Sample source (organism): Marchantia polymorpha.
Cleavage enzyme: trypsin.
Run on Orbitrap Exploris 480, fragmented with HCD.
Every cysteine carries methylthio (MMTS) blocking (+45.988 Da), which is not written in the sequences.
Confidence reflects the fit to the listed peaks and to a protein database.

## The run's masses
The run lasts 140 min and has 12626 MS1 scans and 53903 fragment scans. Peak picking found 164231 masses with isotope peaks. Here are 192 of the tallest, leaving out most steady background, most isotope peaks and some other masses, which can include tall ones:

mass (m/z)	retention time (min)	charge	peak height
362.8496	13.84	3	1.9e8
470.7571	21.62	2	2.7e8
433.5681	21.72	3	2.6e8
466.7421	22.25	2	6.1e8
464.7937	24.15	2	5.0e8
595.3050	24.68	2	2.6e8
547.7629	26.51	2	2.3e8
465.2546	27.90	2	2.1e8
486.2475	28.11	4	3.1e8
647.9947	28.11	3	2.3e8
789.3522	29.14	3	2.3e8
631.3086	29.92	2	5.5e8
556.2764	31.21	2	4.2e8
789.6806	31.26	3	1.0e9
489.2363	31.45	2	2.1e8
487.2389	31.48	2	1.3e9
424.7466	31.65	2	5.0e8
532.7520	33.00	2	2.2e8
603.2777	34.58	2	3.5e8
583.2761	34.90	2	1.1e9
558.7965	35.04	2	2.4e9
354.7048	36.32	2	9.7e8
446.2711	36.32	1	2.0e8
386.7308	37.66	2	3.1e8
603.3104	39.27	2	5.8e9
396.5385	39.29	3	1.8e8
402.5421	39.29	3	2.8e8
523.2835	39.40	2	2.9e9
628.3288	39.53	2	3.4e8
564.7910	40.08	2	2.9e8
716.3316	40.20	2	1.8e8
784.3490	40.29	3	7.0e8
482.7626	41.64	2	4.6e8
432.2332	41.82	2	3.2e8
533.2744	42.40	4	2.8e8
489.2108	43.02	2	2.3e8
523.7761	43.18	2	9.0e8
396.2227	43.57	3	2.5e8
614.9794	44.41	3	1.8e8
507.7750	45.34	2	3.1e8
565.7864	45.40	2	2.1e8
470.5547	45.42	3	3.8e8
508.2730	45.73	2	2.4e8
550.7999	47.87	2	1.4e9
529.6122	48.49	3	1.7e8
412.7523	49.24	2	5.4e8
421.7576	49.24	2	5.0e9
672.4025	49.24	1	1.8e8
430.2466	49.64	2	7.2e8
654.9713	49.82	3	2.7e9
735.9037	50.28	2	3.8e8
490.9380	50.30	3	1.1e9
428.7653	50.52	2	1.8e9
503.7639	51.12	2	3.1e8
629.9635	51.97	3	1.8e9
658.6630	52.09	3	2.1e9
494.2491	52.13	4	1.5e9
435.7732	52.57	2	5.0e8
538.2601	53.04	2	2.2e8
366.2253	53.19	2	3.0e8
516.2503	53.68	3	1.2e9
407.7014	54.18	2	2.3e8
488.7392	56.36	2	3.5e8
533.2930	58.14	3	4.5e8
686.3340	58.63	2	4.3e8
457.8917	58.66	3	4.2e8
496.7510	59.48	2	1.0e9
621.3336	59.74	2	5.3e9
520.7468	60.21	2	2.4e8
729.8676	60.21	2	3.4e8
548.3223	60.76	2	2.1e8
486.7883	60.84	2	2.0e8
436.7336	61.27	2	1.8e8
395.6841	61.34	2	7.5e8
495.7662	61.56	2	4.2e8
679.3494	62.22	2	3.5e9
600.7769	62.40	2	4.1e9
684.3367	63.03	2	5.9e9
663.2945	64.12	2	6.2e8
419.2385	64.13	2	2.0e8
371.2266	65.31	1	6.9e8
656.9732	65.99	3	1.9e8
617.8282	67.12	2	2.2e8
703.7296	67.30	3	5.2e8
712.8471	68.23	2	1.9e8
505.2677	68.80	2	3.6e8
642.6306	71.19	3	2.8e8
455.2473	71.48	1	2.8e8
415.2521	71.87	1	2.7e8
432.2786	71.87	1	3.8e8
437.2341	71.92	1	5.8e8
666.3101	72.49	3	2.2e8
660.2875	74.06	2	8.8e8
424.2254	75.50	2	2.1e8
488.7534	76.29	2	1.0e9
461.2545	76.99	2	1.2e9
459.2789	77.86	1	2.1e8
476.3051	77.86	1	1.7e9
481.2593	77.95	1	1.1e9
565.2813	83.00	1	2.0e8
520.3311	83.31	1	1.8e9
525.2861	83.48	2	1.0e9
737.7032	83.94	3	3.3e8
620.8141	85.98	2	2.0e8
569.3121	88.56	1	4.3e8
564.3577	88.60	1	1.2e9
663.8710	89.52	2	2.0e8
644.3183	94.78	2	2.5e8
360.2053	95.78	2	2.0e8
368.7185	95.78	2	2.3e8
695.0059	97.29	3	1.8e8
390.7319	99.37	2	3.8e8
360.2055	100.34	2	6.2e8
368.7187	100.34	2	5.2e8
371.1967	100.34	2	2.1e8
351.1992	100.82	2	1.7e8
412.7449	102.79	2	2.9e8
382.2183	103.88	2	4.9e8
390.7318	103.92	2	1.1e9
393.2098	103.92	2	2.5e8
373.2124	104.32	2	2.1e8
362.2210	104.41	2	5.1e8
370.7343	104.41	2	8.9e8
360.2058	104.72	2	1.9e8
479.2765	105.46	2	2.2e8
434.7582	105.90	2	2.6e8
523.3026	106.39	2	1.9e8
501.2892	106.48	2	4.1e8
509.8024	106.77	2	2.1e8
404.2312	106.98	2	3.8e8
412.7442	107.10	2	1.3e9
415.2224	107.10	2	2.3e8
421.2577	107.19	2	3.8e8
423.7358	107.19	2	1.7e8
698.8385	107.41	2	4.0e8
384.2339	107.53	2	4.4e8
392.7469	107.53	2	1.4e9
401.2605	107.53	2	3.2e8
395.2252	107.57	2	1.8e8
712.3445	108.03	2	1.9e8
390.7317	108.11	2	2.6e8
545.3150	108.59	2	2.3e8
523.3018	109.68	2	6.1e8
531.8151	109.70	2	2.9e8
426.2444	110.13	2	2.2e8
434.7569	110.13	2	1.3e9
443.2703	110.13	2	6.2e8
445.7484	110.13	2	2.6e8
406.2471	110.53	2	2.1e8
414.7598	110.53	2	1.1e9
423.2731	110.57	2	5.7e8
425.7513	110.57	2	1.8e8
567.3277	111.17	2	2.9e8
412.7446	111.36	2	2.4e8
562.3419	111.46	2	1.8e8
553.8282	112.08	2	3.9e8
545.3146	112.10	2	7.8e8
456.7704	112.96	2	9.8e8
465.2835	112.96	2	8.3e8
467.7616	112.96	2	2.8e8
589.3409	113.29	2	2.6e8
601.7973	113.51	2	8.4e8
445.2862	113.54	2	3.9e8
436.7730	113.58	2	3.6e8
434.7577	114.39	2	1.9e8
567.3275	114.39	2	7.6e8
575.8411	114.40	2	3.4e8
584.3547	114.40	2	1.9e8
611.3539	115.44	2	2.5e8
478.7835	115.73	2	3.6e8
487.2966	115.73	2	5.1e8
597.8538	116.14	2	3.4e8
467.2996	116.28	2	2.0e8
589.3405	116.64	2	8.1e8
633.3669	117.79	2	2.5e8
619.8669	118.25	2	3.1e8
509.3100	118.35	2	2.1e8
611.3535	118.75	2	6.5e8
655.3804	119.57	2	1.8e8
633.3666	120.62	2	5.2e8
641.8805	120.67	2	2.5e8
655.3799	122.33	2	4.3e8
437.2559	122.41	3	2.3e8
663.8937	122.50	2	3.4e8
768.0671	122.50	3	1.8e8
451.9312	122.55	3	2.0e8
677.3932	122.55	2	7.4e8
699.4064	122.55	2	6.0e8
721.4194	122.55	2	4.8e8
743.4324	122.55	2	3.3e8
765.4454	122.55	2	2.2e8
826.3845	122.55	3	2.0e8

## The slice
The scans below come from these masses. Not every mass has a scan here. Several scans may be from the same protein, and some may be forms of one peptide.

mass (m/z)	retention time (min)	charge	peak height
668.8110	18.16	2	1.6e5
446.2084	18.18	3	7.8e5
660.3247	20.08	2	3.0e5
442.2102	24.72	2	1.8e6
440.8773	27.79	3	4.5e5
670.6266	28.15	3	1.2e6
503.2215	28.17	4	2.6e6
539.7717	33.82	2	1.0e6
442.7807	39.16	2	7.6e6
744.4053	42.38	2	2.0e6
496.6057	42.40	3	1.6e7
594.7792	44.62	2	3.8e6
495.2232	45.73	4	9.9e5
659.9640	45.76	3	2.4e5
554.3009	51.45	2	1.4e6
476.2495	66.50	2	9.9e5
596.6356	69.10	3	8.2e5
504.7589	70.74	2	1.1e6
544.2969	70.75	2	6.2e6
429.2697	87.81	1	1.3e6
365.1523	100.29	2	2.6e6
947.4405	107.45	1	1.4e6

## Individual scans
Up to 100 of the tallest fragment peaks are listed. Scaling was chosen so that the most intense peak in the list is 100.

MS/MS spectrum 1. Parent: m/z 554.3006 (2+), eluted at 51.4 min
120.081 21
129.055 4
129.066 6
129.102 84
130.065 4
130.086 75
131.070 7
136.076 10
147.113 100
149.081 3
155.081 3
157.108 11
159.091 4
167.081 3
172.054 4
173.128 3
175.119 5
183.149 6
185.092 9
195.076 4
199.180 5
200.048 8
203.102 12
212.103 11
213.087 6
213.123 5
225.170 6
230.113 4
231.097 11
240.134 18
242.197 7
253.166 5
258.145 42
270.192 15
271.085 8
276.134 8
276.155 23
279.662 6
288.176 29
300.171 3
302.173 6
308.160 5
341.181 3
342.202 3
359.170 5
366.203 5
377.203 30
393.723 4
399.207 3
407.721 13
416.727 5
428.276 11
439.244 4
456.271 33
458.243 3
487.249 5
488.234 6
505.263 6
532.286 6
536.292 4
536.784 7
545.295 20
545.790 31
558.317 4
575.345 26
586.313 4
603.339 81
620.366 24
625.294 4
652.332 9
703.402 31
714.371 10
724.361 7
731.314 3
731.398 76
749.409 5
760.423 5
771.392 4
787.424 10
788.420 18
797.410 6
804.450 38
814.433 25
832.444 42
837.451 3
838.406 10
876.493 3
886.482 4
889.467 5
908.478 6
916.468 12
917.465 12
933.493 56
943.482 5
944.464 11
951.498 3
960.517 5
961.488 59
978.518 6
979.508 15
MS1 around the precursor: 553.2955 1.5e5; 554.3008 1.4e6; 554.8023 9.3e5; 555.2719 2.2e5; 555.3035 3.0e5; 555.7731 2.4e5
Ranking:
* RIWFQTEK (99%)
Source protein: DEAD-box RNA helicase (Mp_4g21330, A0AAF6BC97)
Annotation:
120.08 → imm F
129.10 → y1-H2O
130.09 → y1-NH3
147.11 → y1
159.09 → imm W
203.10 → TE-CO internal
212.10 → QT-H2O internal
213.09 → TE-H2O internal
230.11 → QT internal
231.10 → TE internal
242.20 → a2
253.17 → b2-NH3
258.15 → y2-H2O
270.19 → b2
276.13 → FQ internal
276.16 → y2
300.17 → IW internal
302.17 → b4(2+)
366.20 → b5(2+)
377.20 → y3
407.72 → b6-H2O(2+)
416.73 → b6(2+)
428.28 → a3
439.24 → b3-NH3
456.27 → b3
487.25 → y4-H2O
488.23 → y4-NH3
505.26 → y4
545.30 → precursor-H2O(2+)
545.79 → precursor-NH3(2+)
575.35 → a4
586.31 → b4-NH3
603.34 → b4
652.33 → y5
703.40 → a5
714.37 → b5-NH3
731.40 → b5
804.45 → a6
814.43 → b6-H2O
832.44 → b6
838.41 → y6
933.49 → a7
943.48 → b7-H2O
944.46 → b7-NH3
951.50 → y7
961.49 → b7

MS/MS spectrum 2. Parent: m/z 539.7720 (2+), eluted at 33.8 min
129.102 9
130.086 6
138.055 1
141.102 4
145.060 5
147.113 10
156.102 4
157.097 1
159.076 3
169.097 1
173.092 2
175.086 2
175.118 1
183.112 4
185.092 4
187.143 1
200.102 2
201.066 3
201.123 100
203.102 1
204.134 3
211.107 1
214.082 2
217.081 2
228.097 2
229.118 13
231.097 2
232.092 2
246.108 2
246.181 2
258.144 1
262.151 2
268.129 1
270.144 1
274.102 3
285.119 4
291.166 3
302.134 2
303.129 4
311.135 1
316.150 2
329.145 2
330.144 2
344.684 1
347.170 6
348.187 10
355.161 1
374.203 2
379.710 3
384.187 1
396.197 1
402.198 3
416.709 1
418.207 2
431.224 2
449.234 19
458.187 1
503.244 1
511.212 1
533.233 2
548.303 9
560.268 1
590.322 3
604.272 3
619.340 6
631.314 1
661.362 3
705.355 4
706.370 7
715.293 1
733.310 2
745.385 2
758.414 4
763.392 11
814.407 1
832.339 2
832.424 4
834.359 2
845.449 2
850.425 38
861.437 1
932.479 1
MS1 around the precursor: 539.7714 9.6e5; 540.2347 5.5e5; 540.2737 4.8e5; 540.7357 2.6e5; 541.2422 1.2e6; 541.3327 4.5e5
Ranking:
* DISGSAVTGSGK (99%)
Source protein: DEAD-box RNA helicase (Mp_4g21330, A0AAF6BC97)
Annotation:
129.10 → y1-H2O
130.09 → y1-NH3
145.06 → SG internal
147.11 → y1
159.08 → SA internal
201.12 → a2
204.13 → y2
211.11 → b2-H2O
214.08 → SGS-H2O internal
228.10 → TGS-H2O internal
229.12 → b2
232.09 → SGS internal
246.11 → TGS internal
258.14 → ISG internal
291.17 → y3
303.13 → SGSA internal
316.15 → b3
344.68 → y8-H2O(2+)
348.19 → y4
355.16 → b4-H2O
416.71 → y10-H2O(2+)
431.22 → y5-H2O
449.23 → y5
548.30 → y6
619.34 → y7
706.37 → y8
745.39 → y9-H2O
763.39 → y9
850.43 → y10

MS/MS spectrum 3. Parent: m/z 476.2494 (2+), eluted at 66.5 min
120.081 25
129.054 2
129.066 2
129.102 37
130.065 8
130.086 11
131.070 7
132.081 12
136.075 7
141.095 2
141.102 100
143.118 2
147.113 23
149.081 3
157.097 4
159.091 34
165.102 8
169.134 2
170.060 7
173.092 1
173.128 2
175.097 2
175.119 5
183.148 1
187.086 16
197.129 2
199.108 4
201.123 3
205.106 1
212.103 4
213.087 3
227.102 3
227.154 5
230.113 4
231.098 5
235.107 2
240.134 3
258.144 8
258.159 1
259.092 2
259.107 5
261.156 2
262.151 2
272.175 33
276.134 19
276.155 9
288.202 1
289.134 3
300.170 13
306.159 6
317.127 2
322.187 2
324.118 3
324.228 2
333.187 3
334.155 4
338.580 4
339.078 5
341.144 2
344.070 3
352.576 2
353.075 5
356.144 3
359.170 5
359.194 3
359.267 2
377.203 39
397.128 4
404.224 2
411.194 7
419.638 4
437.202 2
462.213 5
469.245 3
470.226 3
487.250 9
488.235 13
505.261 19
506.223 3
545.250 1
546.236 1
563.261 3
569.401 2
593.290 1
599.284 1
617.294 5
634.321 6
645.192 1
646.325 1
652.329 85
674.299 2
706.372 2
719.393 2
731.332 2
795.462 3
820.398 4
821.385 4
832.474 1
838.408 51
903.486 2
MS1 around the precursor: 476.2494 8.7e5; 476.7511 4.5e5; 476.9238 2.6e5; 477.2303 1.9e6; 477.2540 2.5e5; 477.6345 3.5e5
Compared with scan 1, the neutral mass is about 156.10 Da lighter. Recurring here: scan 1's y1, y2, y3, y4, y5 and y6. Shifted by that mass: scan 1's b3 to 300.17 (b2 here).
Ranking:
* IWFQTEK (98%)
Source protein: DEAD-box RNA helicase (Mp_4g21330, A0AAF6BC97)
Annotation:
120.08 → imm F
129.10 → y1-H2O
130.09 → y1-NH3
147.11 → y1
159.09 → imm W
212.10 → QT-H2O internal
213.09 → TE-H2O internal
230.11 → QT internal
231.10 → TE internal
258.14 → y2-H2O
272.18 → a2
276.13 → FQ internal
276.16 → y2
300.17 → b2
306.16 → WF-CO internal
334.16 → WF internal
359.19 → y3-H2O
377.20 → y3
411.19 → y6-NH3(2+)
462.21 → WFQ internal
487.25 → y4-H2O
488.24 → y4-NH3
505.26 → y4
506.22 → FQTE internal
563.26 → WFQT internal
634.32 → y5-H2O
652.33 → y5
820.40 → y6-H2O
821.39 → y6-NH3
838.41 → y6

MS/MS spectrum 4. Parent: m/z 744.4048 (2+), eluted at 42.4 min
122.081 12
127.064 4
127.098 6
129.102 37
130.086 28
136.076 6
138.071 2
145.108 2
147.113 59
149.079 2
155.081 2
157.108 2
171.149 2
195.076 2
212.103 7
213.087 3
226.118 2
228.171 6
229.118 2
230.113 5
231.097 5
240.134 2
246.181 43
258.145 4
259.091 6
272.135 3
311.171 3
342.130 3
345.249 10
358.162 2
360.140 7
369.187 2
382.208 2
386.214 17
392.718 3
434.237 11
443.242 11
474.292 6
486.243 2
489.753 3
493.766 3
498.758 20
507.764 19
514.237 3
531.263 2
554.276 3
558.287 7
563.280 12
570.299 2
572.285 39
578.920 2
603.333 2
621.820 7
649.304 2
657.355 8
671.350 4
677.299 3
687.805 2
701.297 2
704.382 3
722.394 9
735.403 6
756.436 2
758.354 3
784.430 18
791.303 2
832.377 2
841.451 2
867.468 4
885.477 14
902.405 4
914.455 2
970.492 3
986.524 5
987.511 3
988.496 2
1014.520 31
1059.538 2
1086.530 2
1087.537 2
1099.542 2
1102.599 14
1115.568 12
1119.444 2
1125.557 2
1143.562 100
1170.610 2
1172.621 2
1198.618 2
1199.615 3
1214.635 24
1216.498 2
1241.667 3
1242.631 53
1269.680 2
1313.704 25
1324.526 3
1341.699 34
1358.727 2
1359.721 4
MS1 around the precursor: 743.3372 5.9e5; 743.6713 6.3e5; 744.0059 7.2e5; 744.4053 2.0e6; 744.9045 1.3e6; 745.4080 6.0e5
Ranking:
* TQRPSTLTEEVVK (99%)
Source protein: DEAD-box RNA helicase (Mp_4g21330, A0AAF6BC97)
Annotation:
129.10 → y1-H2O
130.09 → y1-NH3
147.11 → y1
212.10 → b2-H2O
213.09 → b2-NH3
228.17 → y2-H2O
229.12 → EV internal
230.11 → b2
231.10 → TE internal
246.18 → y2
259.09 → EE internal
342.13 → TEE-H2O internal
345.25 → y3
358.16 → EEV internal
360.14 → TEE internal
369.19 → b3-NH3
386.21 → b3
392.72 → b7(2+)
434.24 → b8-H2O(2+)
443.24 → b8(2+)
474.29 → y4
498.76 → b9-H2O(2+)
507.76 → b9(2+)
563.28 → b10-H2O(2+)
570.30 → b5
572.29 → b10(2+)
603.33 → y5
621.82 → b11(2+)
671.35 → b6
704.38 → y6
735.40 → precursor-H2O(2+)
756.44 → a7
784.43 → b7
867.47 → b8-H2O
885.48 → b8
986.52 → a9
1014.52 → b9
1102.60 → y10
1115.57 → a10
1125.56 → b10-H2O
1143.56 → b10
1214.64 → a11
1241.67 → y11-NH3
1242.63 → b11
1313.70 → a12
1341.70 → b12

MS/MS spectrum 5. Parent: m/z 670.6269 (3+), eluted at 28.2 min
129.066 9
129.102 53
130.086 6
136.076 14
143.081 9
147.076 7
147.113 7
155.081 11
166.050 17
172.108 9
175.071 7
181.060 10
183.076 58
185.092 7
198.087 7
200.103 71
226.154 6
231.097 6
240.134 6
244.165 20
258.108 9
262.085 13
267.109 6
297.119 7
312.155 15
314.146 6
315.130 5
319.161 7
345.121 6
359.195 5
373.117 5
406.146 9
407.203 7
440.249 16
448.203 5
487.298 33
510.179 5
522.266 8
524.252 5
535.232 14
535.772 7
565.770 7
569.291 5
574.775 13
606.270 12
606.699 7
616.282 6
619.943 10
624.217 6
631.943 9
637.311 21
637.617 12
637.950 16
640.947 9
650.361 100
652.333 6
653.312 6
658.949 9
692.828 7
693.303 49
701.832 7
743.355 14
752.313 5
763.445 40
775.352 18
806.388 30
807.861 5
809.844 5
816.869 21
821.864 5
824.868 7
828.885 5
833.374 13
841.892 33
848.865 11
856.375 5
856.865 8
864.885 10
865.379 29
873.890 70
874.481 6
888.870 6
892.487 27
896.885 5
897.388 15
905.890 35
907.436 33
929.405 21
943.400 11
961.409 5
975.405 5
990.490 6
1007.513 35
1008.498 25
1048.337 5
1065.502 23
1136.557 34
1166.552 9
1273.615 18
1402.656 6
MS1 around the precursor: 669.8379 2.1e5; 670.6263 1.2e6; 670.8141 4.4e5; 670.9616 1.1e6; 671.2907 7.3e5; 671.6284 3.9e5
Ranking:
* AQNM[Oxidation]M[Oxidation]EHEDEIYSRPK (99%)
Source protein: DEAD-box RNA helicase (Mp_4g21330, A0AAF6BC97)
Annotation:
129.10 → y1-H2O
130.09 → y1-NH3
136.08 → imm Y
147.11 → y1
172.11 → a2
183.08 → b2-NH3
200.10 → b2
226.15 → y2-H2O
244.17 → y2
262.09 → NM[Oxidation] internal
267.11 → EH internal
297.12 → b3-NH3
314.15 → b3
407.20 → YSR internal
487.30 → y4
624.22 → b10(2+)
637.31 → y10(2+)
650.36 → y5
692.83 → y11-H2O(2+)
701.83 → y11(2+)
743.36 → y12-CH4SO(2+)
763.45 → y6
775.35 → y12(2+)
816.87 → y13-CH4SO(2+)
848.87 → y13(2+)
873.89 → y14-CH4SO(2+)
874.48 → y7-H2O
892.49 → y7
896.89 → y14-H2O(2+)
905.89 → y14(2+)
961.41 → y15-NH3(2+)
990.49 → y8-NH3
1007.51 → y8
1136.56 → y9
1273.62 → y10
1402.66 → y11

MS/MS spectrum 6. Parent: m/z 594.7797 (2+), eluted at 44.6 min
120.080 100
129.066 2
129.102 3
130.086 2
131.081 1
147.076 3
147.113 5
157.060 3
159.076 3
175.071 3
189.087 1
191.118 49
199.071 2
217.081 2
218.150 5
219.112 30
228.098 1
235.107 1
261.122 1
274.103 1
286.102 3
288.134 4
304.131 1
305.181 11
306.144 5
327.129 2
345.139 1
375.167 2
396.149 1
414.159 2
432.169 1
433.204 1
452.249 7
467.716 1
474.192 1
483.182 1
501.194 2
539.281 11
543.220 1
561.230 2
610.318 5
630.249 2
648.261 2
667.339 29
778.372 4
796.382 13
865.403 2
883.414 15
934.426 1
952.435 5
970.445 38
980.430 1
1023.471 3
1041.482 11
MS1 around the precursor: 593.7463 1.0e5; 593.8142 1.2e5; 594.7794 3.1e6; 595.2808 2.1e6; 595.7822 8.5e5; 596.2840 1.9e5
Ranking:
* FASSEGASFSAK (99%)
Source protein: DEAD-box RNA helicase (Mp_4g21330, A0AAF6BC97)
Annotation:
120.08 → imm F
129.07 → GA internal
129.10 → y1-H2O
130.09 → y1-NH3
131.08 → AS-CO internal
147.08 → SS-CO internal
147.11 → y1
157.06 → SS-H2O internal
159.08 → AS internal
175.07 → SS internal
189.09 → SE-CO internal
191.12 → a2
199.07 → SE-H2O internal
217.08 → SE internal
218.15 → y2
219.11 → b2
235.11 → SF internal
274.10 → SEG internal
288.13 → b3-H2O
305.18 → y3
306.14 → b3
345.14 → SEGA internal
375.17 → b4-H2O
433.20 → y9-H2O(2+)
452.25 → y4
539.28 → y5
561.23 → b6-H2O
610.32 → y6
667.34 → y7
778.37 → y8-H2O
796.38 → y8
865.40 → y9-H2O
883.41 → y9
952.44 → y10-H2O
970.45 → y10
1023.47 → y11-H2O
1041.48 → y11

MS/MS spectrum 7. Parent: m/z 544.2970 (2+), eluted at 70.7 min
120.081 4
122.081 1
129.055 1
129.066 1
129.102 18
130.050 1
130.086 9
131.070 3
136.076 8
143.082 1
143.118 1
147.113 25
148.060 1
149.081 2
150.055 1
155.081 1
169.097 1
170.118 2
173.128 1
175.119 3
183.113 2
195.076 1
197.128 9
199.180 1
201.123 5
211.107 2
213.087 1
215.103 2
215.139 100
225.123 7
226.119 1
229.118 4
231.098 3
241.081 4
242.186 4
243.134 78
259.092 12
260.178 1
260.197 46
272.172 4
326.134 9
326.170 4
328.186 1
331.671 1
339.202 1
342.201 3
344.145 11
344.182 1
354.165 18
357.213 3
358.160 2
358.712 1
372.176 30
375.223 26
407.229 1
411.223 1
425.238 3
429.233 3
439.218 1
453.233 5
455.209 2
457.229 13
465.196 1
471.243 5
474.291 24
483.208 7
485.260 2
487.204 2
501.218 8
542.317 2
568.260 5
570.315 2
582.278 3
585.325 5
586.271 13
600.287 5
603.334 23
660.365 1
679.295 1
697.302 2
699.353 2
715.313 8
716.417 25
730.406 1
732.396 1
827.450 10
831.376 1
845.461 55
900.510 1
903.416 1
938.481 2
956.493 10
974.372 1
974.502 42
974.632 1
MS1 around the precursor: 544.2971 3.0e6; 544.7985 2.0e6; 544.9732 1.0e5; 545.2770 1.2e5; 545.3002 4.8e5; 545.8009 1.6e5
Ranking:
* IEELEVDIK (99%)
Source protein: DEAD-box RNA helicase (Mp_4g21330, A0AAF6BC97)
Annotation:
129.10 → y1-H2O
130.09 → y1-NH3
147.11 → y1
201.12 → EV-CO internal
211.11 → EV-H2O internal
215.10 → VD internal
215.14 → a2
225.12 → b2-H2O
229.12 → EV internal
231.10 → EE-CO internal
241.08 → EE-H2O internal
242.19 → y2-H2O
243.13 → b2
259.09 → EE internal
260.20 → y2
326.13 → EVD-H2O internal
328.19 → VDI internal
342.20 → LEV internal
344.15 → EVD internal
344.18 → a3
354.17 → b3-H2O
357.21 → y3-H2O
358.71 → y6(2+)
372.18 → b3
375.22 → y3
457.23 → LEVD internal
471.24 → ELEV internal
474.29 → y4
485.26 → b4
501.22 → EELE internal
585.33 → y5-H2O
603.33 → y5
716.42 → y6
827.45 → y7-H2O
845.46 → y7
956.49 → y8-H2O
974.50 → y8

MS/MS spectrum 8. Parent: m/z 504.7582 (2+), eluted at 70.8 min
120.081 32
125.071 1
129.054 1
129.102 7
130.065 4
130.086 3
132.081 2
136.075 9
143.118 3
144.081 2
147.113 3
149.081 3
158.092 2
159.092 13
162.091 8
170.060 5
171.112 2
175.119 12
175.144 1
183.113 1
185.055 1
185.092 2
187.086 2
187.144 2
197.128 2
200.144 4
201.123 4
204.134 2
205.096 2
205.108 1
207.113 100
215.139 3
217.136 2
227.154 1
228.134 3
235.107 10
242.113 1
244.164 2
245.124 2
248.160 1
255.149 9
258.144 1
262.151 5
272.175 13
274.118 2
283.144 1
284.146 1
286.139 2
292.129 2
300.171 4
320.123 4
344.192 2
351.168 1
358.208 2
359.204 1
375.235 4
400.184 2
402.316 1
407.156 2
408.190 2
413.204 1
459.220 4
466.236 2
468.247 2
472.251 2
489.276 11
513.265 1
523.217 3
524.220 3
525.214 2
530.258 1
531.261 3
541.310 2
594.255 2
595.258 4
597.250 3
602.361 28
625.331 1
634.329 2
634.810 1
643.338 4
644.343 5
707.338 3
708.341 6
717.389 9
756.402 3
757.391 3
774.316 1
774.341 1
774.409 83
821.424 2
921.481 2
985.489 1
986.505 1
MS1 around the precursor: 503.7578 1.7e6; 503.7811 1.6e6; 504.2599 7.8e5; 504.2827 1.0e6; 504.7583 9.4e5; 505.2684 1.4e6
Ranking:
* SFGDLNLSR (99%)
Source protein: DEAD-box RNA helicase (Mp_4g21330, A0AAF6BC97)
Annotation:
120.08 → imm F
158.09 → y1-NH3
175.12 → y1
183.11 → LS-H2O internal
201.12 → LS internal
205.10 → FG internal
207.11 → a2
228.13 → LN internal
235.11 → b2
245.12 → y2-NH3
262.15 → y2
274.12 → b3-H2O
286.14 → GDL internal
292.13 → b3
320.12 → FGD internal
358.21 → y3-NH3
375.24 → y3
400.18 → GDLN internal
407.16 → b4
472.25 → y4-NH3
489.28 → y4
602.36 → y5
717.39 → y6
756.40 → y7-H2O
774.41 → y7
921.48 → y8

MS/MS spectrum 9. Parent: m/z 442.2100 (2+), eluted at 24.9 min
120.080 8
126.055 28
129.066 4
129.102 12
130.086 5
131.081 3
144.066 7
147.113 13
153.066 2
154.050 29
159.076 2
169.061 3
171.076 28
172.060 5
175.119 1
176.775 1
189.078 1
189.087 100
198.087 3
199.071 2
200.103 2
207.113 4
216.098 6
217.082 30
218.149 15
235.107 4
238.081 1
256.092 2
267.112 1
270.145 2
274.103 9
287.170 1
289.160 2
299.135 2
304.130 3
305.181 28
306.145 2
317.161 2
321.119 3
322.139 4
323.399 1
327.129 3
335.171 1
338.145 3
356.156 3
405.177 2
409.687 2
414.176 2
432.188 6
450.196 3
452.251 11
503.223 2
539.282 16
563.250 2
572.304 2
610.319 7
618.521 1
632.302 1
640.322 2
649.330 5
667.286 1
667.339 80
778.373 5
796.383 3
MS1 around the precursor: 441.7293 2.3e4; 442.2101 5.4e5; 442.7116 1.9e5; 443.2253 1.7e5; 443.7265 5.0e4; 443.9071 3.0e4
Compared with scan 6, the neutral mass is about 305.14 Da lighter. The peaks in common include scan 6's y1, y2, y3, y4, y5, y6, y7 and y8.
Ranking:
* SEGASFSAK (99%)
Source protein: DEAD-box RNA helicase (Mp_4g21330, A0AAF6BC97)
Annotation:
120.08 → imm F
129.07 → GA internal
129.10 → y1-H2O
130.09 → y1-NH3
131.08 → AS-CO internal
147.11 → y1
159.08 → AS internal
189.09 → a2
198.09 → GAS-H2O internal
199.07 → b2-H2O
207.11 → SF-CO internal
216.10 → GAS internal
217.08 → b2
218.15 → y2
235.11 → SF internal
256.09 → b3-H2O
270.15 → y5(2+)
274.10 → b3
287.17 → y3-H2O
304.13 → SFS-H2O internal
305.18 → y3
306.15 → ASF internal
322.14 → SFS internal
327.13 → b4-H2O
452.25 → y4
539.28 → y5
610.32 → y6
649.33 → y7-H2O
667.34 → y7
778.37 → y8-H2O
796.38 → y8

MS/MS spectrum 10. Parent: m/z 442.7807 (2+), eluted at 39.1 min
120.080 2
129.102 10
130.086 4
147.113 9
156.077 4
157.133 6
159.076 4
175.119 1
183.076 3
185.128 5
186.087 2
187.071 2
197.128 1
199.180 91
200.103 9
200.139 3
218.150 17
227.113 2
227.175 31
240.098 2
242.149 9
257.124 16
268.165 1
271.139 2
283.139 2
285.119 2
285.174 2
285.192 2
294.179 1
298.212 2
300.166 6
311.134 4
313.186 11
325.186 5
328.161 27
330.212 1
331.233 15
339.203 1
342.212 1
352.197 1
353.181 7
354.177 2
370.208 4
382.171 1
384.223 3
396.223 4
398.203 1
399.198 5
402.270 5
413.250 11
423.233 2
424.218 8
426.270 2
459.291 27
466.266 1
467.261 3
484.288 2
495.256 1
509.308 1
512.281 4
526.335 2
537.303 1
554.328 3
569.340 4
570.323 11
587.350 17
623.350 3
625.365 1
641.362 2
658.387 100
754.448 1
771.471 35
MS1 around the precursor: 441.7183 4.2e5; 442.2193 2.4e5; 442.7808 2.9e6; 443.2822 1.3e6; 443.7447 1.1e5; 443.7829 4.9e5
Ranking:
* ILAQGAIAK (99%)
Source protein: DEAD-box RNA helicase (Mp_4g21330, A0AAF6BC97)
Annotation:
129.10 → y1-H2O
130.09 → y1-NH3
147.11 → y1
157.13 → LA-CO internal
185.13 → LA internal
186.09 → QG internal
199.18 → a2
200.10 → AQ internal
200.14 → y2-H2O
218.15 → y2
227.18 → b2
242.15 → GAI internal
257.12 → AQG internal
294.18 → y6(2+)
298.21 → b3
313.19 → LAQ internal
328.16 → AQGA internal
331.23 → y3
370.21 → LAQG internal
402.27 → y4
426.27 → b4
459.29 → y5
466.27 → b5-NH3
526.34 → a6
537.30 → b6-NH3
554.33 → b6
570.32 → y6-NH3
587.35 → y6
641.36 → y7-NH3
658.39 → y7
754.45 → y8-NH3
771.47 → y8

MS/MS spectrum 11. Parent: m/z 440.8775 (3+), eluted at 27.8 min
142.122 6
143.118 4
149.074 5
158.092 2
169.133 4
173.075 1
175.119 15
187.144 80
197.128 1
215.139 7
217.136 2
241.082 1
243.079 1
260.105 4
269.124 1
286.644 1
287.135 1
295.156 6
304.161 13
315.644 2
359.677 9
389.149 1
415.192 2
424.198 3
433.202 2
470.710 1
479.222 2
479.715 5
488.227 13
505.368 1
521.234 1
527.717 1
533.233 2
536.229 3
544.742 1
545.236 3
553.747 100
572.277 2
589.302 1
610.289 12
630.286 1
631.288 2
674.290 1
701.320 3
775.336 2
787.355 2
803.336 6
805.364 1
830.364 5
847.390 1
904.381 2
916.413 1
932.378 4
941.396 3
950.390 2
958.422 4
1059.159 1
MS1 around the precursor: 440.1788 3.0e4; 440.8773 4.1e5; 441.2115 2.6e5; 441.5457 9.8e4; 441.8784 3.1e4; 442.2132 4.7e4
Ranking:
* TIMQEEREER (99%)
Source protein: DEAD-box RNA helicase (Mp_4g21330, A0AAF6BC97)
Annotation:
158.09 → y1-NH3
175.12 → y1
187.14 → a2
197.13 → b2-H2O
215.14 → b2
260.11 → MQ internal
286.64 → y4-NH3(2+)
287.14 → y2-NH3
295.16 → y4(2+)
304.16 → y2
359.68 → y5(2+)
389.15 → MQE internal
415.19 → y3-H2O
424.20 → y6(2+)
433.20 → y3
479.22 → y7-H2O(2+)
479.72 → y7-NH3(2+)
488.23 → y7(2+)
544.74 → y8-H2O(2+)
545.24 → y8-NH3(2+)
553.75 → y8(2+)
572.28 → y4-NH3
589.30 → y4
610.29 → y9(2+)
701.32 → y5-NH3
830.36 → y6-NH3
847.39 → y6
958.42 → y7-NH3

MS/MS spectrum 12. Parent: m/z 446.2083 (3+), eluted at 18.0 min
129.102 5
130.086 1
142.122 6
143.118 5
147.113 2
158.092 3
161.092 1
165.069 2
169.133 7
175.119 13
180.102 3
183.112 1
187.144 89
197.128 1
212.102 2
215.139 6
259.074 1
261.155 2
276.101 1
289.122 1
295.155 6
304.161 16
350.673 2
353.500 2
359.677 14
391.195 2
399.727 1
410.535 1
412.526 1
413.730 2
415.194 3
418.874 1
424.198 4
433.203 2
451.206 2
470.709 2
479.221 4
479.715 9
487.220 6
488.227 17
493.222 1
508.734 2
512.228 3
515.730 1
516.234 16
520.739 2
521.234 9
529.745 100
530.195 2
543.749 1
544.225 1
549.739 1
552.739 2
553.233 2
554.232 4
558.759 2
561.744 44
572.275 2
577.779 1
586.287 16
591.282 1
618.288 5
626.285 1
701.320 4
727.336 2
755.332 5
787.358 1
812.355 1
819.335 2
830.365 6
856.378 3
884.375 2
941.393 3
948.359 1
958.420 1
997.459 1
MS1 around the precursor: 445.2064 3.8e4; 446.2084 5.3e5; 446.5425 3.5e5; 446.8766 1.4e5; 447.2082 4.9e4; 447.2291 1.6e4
Relative to scan 11, this peptide measures about 15.99 Da heavier. Shared peaks include scan 11's b2, y1, y2, y3, y4(2+), y5(2+), y6(2+) and y7(2+). Moved by the same mass, divided by the ion's charge: that scan's y8(2+) to 561.74, y9(2+) to 618.29.
Ranking:
* TIM[Oxidation]QEEREER (99%)
Source protein: DEAD-box RNA helicase (Mp_4g21330, A0AAF6BC97)
Annotation:
158.09 → y1-NH3
175.12 → y1
187.14 → a2
197.13 → b2-H2O
215.14 → b2
276.10 → M[Oxidation]Q internal
295.16 → y4(2+)
304.16 → y2
350.67 → y5-H2O(2+)
359.68 → y5(2+)
412.53 → y9(3+)
415.19 → y3-H2O
424.20 → y6(2+)
433.20 → y3
479.22 → y7-H2O(2+)
479.72 → y7-NH3(2+)
488.23 → y7(2+)
529.75 → y8-CH4SO(2+)
552.74 → y8-H2O(2+)
553.23 → y8-NH3(2+)
561.74 → y8(2+)
572.28 → y4-NH3
586.29 → y9-CH4SO(2+)
618.29 → y9(2+)
701.32 → y5-NH3
830.37 → y6-NH3
958.42 → y7-NH3

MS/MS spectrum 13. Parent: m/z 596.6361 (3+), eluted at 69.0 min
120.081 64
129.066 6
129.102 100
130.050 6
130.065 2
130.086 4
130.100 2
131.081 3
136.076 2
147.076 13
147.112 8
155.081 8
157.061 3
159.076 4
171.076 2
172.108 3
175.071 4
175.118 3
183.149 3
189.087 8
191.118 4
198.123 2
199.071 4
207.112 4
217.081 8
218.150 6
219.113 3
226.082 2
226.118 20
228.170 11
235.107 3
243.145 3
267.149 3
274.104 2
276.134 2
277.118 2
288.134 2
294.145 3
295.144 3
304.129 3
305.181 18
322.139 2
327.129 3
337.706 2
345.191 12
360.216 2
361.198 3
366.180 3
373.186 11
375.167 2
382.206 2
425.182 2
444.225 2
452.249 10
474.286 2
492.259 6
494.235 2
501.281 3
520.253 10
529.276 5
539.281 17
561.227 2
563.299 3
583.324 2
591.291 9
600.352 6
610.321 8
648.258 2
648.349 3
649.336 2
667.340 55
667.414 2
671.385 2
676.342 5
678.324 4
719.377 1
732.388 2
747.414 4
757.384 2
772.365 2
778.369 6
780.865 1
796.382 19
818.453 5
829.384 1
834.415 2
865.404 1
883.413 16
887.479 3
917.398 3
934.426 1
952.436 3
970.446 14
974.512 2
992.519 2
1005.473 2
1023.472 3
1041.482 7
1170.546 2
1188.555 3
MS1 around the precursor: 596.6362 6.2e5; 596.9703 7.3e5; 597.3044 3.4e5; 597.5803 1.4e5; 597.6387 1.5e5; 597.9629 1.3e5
Compared with scan 6, the neutral mass is about 599.34 Da heavier. Recurring here: scan 6's y4, y5, y6, y7, y8, y9, y10 and y11. Shifted by that mass: scan 6's b2 to 818.45 (b8 here).
Ranking:
* VKPGAFFASSEGASFSAK (99%)
Source protein: DEAD-box RNA helicase (Mp_4g21330, A0AAF6BC97)
Annotation:
120.08 → imm F
129.07 → GA internal
129.10 → y1-H2O
130.09 → y1-NH3
131.08 → AS-CO internal
147.08 → SS-CO internal
147.11 → y1
155.08 → PG internal
157.06 → SS-H2O internal
159.08 → AS internal
175.07 → SS internal
189.09 → SE-CO internal
191.12 → AF-CO internal
199.07 → SE-H2O internal
207.11 → SF-CO internal
217.08 → SE internal
218.15 → y2
219.11 → AF internal
226.12 → PGA internal
228.17 → b2
235.11 → SF internal
267.15 → FF-CO internal
274.10 → SEG internal
276.13 → GAF internal
295.14 → FF internal
304.13 → SFS-H2O internal
305.18 → y3
322.14 → SFS internal
366.18 → AFF internal
373.19 → PGAF internal
452.25 → y4
520.25 → PGAFF internal
539.28 → y5
583.32 → b6-NH3
591.29 → PGAFFA internal
600.35 → b6
610.32 → y6
667.34 → y7
747.41 → b7
778.37 → y8-H2O
780.87 → y16(2+)
796.38 → y8
818.45 → b8
865.40 → y9-H2O
883.41 → y9
887.48 → b9-H2O
952.44 → y10-H2O
970.45 → y10
974.51 → b10-H2O
992.52 → b10
1023.47 → y11-H2O
1041.48 → y11
1170.55 → y12-H2O
1188.56 → y12

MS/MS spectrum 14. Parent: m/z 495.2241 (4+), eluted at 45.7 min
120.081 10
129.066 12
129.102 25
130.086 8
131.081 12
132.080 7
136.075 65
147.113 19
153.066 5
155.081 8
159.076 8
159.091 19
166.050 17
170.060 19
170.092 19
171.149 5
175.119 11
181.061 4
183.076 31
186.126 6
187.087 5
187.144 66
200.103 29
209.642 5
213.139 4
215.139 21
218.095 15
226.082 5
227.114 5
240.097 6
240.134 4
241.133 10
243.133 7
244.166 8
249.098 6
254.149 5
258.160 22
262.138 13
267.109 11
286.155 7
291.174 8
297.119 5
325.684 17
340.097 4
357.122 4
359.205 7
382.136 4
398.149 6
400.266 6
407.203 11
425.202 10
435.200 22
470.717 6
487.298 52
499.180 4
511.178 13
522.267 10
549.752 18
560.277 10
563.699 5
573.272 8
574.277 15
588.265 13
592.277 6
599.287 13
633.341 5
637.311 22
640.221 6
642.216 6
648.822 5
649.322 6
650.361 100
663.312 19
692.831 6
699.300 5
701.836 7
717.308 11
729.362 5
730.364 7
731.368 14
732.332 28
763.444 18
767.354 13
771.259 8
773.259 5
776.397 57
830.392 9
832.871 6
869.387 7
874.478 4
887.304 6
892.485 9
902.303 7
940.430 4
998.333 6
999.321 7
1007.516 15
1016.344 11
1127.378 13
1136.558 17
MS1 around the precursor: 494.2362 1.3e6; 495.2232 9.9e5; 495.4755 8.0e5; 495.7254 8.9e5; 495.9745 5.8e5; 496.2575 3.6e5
Compared with scan 5, the neutral mass is about 31.99 Da lighter. Recurring here: that scan's y4, y5, y6, y7, y8, y9, y10(2+) and y11(2+). Moved by the same mass, divided by the ion's charge: scan 5's y13(2+) to 832.87.
Ranking:
* AQNMMEHEDEIYSRPK (99%)
Source protein: DEAD-box RNA helicase (Mp_4g21330, A0AAF6BC97)
Annotation:
129.10 → y1-H2O
130.09 → y1-NH3
136.08 → imm Y
147.11 → y1
183.08 → b2-NH3
200.10 → b2
244.17 → y2
297.12 → b3-NH3
325.68 → y5(2+)
382.14 → HED internal
398.15 → MEH internal
400.27 → y3
407.20 → YSR internal
487.30 → y4
511.18 → EHED internal
633.34 → y5-NH3
637.31 → y10(2+)
650.36 → y5
692.83 → y11-H2O(2+)
701.84 → y11(2+)
763.44 → y6
767.35 → y12(2+)
832.87 → y13(2+)
874.48 → y7-H2O
892.49 → y7
1007.52 → y8
1136.56 → y9

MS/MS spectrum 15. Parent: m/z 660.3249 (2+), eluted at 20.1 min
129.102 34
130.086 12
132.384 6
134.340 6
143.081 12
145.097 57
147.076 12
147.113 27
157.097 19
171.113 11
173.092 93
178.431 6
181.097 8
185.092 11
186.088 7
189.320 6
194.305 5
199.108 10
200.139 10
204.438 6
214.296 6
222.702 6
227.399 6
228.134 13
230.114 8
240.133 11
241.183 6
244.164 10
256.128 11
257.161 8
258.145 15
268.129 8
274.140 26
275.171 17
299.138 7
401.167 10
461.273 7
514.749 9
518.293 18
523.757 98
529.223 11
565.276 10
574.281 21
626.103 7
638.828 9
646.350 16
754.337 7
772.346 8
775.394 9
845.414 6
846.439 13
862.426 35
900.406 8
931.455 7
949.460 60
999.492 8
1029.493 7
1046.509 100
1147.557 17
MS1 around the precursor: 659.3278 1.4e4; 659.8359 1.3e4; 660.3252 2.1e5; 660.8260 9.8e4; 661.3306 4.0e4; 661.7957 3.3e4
Ranking:
* TATPSSEQGSVQK (99%)
Source protein: Major facilitator superfamily (MFS) profile domain-containing protein (AXG93_333s1080, A0A176VRK7)
Annotation:
129.10 → y1-H2O
130.09 → y1-NH3
145.10 → a2
147.11 → y1
157.10 → PS-CO internal
171.11 → TP-CO internal
173.09 → b2
181.10 → TP-H2O internal
185.09 → PS internal
186.09 → QG internal
199.11 → TP internal
200.14 → VQ-CO internal
228.13 → VQ internal
256.13 → b3-H2O
257.16 → y2-H2O
258.15 → y2-NH3
274.14 → b3
275.17 → y2
401.17 → PSSE internal
461.27 → y4
514.75 → y10-H2O(2+)
518.29 → y5
523.76 → y10(2+)
529.22 → PSSEQ internal
565.28 → y11-H2O(2+)
574.28 → y11(2+)
646.35 → y6
775.39 → y7
862.43 → y8
931.46 → y9-H2O
949.46 → y9
1029.49 → y10-NH3
1046.51 → y10
1147.56 → y11

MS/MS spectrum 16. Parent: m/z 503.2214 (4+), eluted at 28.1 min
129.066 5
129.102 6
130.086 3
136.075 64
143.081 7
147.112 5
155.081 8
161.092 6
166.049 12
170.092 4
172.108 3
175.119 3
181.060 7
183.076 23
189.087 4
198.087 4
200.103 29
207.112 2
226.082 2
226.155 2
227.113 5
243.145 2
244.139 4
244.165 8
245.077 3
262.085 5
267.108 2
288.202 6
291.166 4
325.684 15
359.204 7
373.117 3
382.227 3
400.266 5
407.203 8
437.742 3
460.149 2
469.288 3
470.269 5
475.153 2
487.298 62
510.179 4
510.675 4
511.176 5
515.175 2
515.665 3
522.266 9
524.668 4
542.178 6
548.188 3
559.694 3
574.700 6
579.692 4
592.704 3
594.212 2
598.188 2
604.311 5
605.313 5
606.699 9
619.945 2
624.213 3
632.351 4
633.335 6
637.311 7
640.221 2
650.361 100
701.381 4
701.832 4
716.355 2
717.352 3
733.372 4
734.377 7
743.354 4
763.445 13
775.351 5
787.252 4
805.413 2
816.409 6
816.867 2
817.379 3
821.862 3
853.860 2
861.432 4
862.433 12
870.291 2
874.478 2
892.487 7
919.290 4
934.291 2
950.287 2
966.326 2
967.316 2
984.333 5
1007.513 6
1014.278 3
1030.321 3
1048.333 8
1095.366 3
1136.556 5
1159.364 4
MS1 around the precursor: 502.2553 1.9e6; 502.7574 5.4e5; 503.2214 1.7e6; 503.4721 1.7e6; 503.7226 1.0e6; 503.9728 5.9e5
Same neutral mass as scan 5, at another charge and at about the same time. Recurring here: that scan's y5, y6, y7, y8, y9, y10(2+), y11(2+) and y12(2+).
Ranking:
* AQNM[Oxidation]M[Oxidation]EHEDEIYSRPK (99%)
Source protein: DEAD-box RNA helicase (Mp_4g21330, A0AAF6BC97)
Annotation:
129.10 → y1-H2O
130.09 → y1-NH3
136.08 → imm Y
147.11 → y1
172.11 → a2
183.08 → b2-NH3
200.10 → b2
226.16 → y2-H2O
244.14 → SR internal
244.17 → y2
245.08 → ED internal
262.09 → NM[Oxidation] internal
267.11 → EH internal
325.68 → y5(2+)
382.23 → y6(2+)
400.27 → y3
407.20 → YSR internal
437.74 → y7-H2O(2+)
469.29 → y4-H2O
470.27 → y4-NH3
487.30 → y4
511.18 → EHED internal
559.69 → b9(2+)
624.21 → b10(2+)
632.35 → y5-H2O
633.34 → y5-NH3
637.31 → y10(2+)
650.36 → y5
701.83 → y11(2+)
743.35 → y12-CH4SO(2+)
763.45 → y6
775.35 → y12(2+)
874.48 → y7-H2O
892.49 → y7
1007.51 → y8
1136.56 → y9

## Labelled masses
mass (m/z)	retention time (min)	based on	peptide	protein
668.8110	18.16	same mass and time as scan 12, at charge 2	TIM[Oxidation]QEEREER	DEAD-box RNA helicase (A0AAF6BC97)
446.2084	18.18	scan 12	TIM[Oxidation]QEEREER	DEAD-box RNA helicase (A0AAF6BC97)
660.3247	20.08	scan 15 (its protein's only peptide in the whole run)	TATPSSEQGSVQK	Major facilitator superfamily (MFS) profile domain-containing protein (A0A176VRK7) (rests on one peptide)
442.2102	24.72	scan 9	SEGASFSAK	DEAD-box RNA helicase (A0AAF6BC97)
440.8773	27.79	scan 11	TIMQEEREER	DEAD-box RNA helicase (A0AAF6BC97)
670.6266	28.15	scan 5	AQNM[Oxidation]M[Oxidation]EHEDEIYSRPK	DEAD-box RNA helicase (A0AAF6BC97)
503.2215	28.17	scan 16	AQNM[Oxidation]M[Oxidation]EHEDEIYSRPK	DEAD-box RNA helicase (A0AAF6BC97)
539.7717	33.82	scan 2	DISGSAVTGSGK	DEAD-box RNA helicase (A0AAF6BC97)
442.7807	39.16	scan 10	ILAQGAIAK	DEAD-box RNA helicase (A0AAF6BC97)
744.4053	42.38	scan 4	TQRPSTLTEEVVK	DEAD-box RNA helicase (A0AAF6BC97)
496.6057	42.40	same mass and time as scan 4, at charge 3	TQRPSTLTEEVVK	DEAD-box RNA helicase (A0AAF6BC97)
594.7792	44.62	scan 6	FASSEGASFSAK	DEAD-box RNA helicase (A0AAF6BC97)
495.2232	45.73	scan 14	AQNMMEHEDEIYSRPK	DEAD-box RNA helicase (A0AAF6BC97)
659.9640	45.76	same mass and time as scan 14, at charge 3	AQNMMEHEDEIYSRPK	DEAD-box RNA helicase (A0AAF6BC97)
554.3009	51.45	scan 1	RIWFQTEK	DEAD-box RNA helicase (A0AAF6BC97)
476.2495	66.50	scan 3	IWFQTEK	DEAD-box RNA helicase (A0AAF6BC97)
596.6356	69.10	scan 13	VKPGAFFASSEGASFSAK	DEAD-box RNA helicase (A0AAF6BC97)
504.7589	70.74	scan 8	SFGDLNLSR	DEAD-box RNA helicase (A0AAF6BC97)
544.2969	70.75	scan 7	IEELEVDIK	DEAD-box RNA helicase (A0AAF6BC97)
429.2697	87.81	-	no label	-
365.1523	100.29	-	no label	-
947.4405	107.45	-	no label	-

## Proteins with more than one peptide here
- Scans 1, 2, 3, 4, 5, 6, 7, 8, 9, 10, 11, 12, 13, 14 and 16: 12 peptides of DEAD-box RNA helicase (Mp_4g21330, A0AAF6BC97). These scans cover residues 171-197, 227-238, 399-411, 560-568, 573-591 and 603-626 of its 804 residues.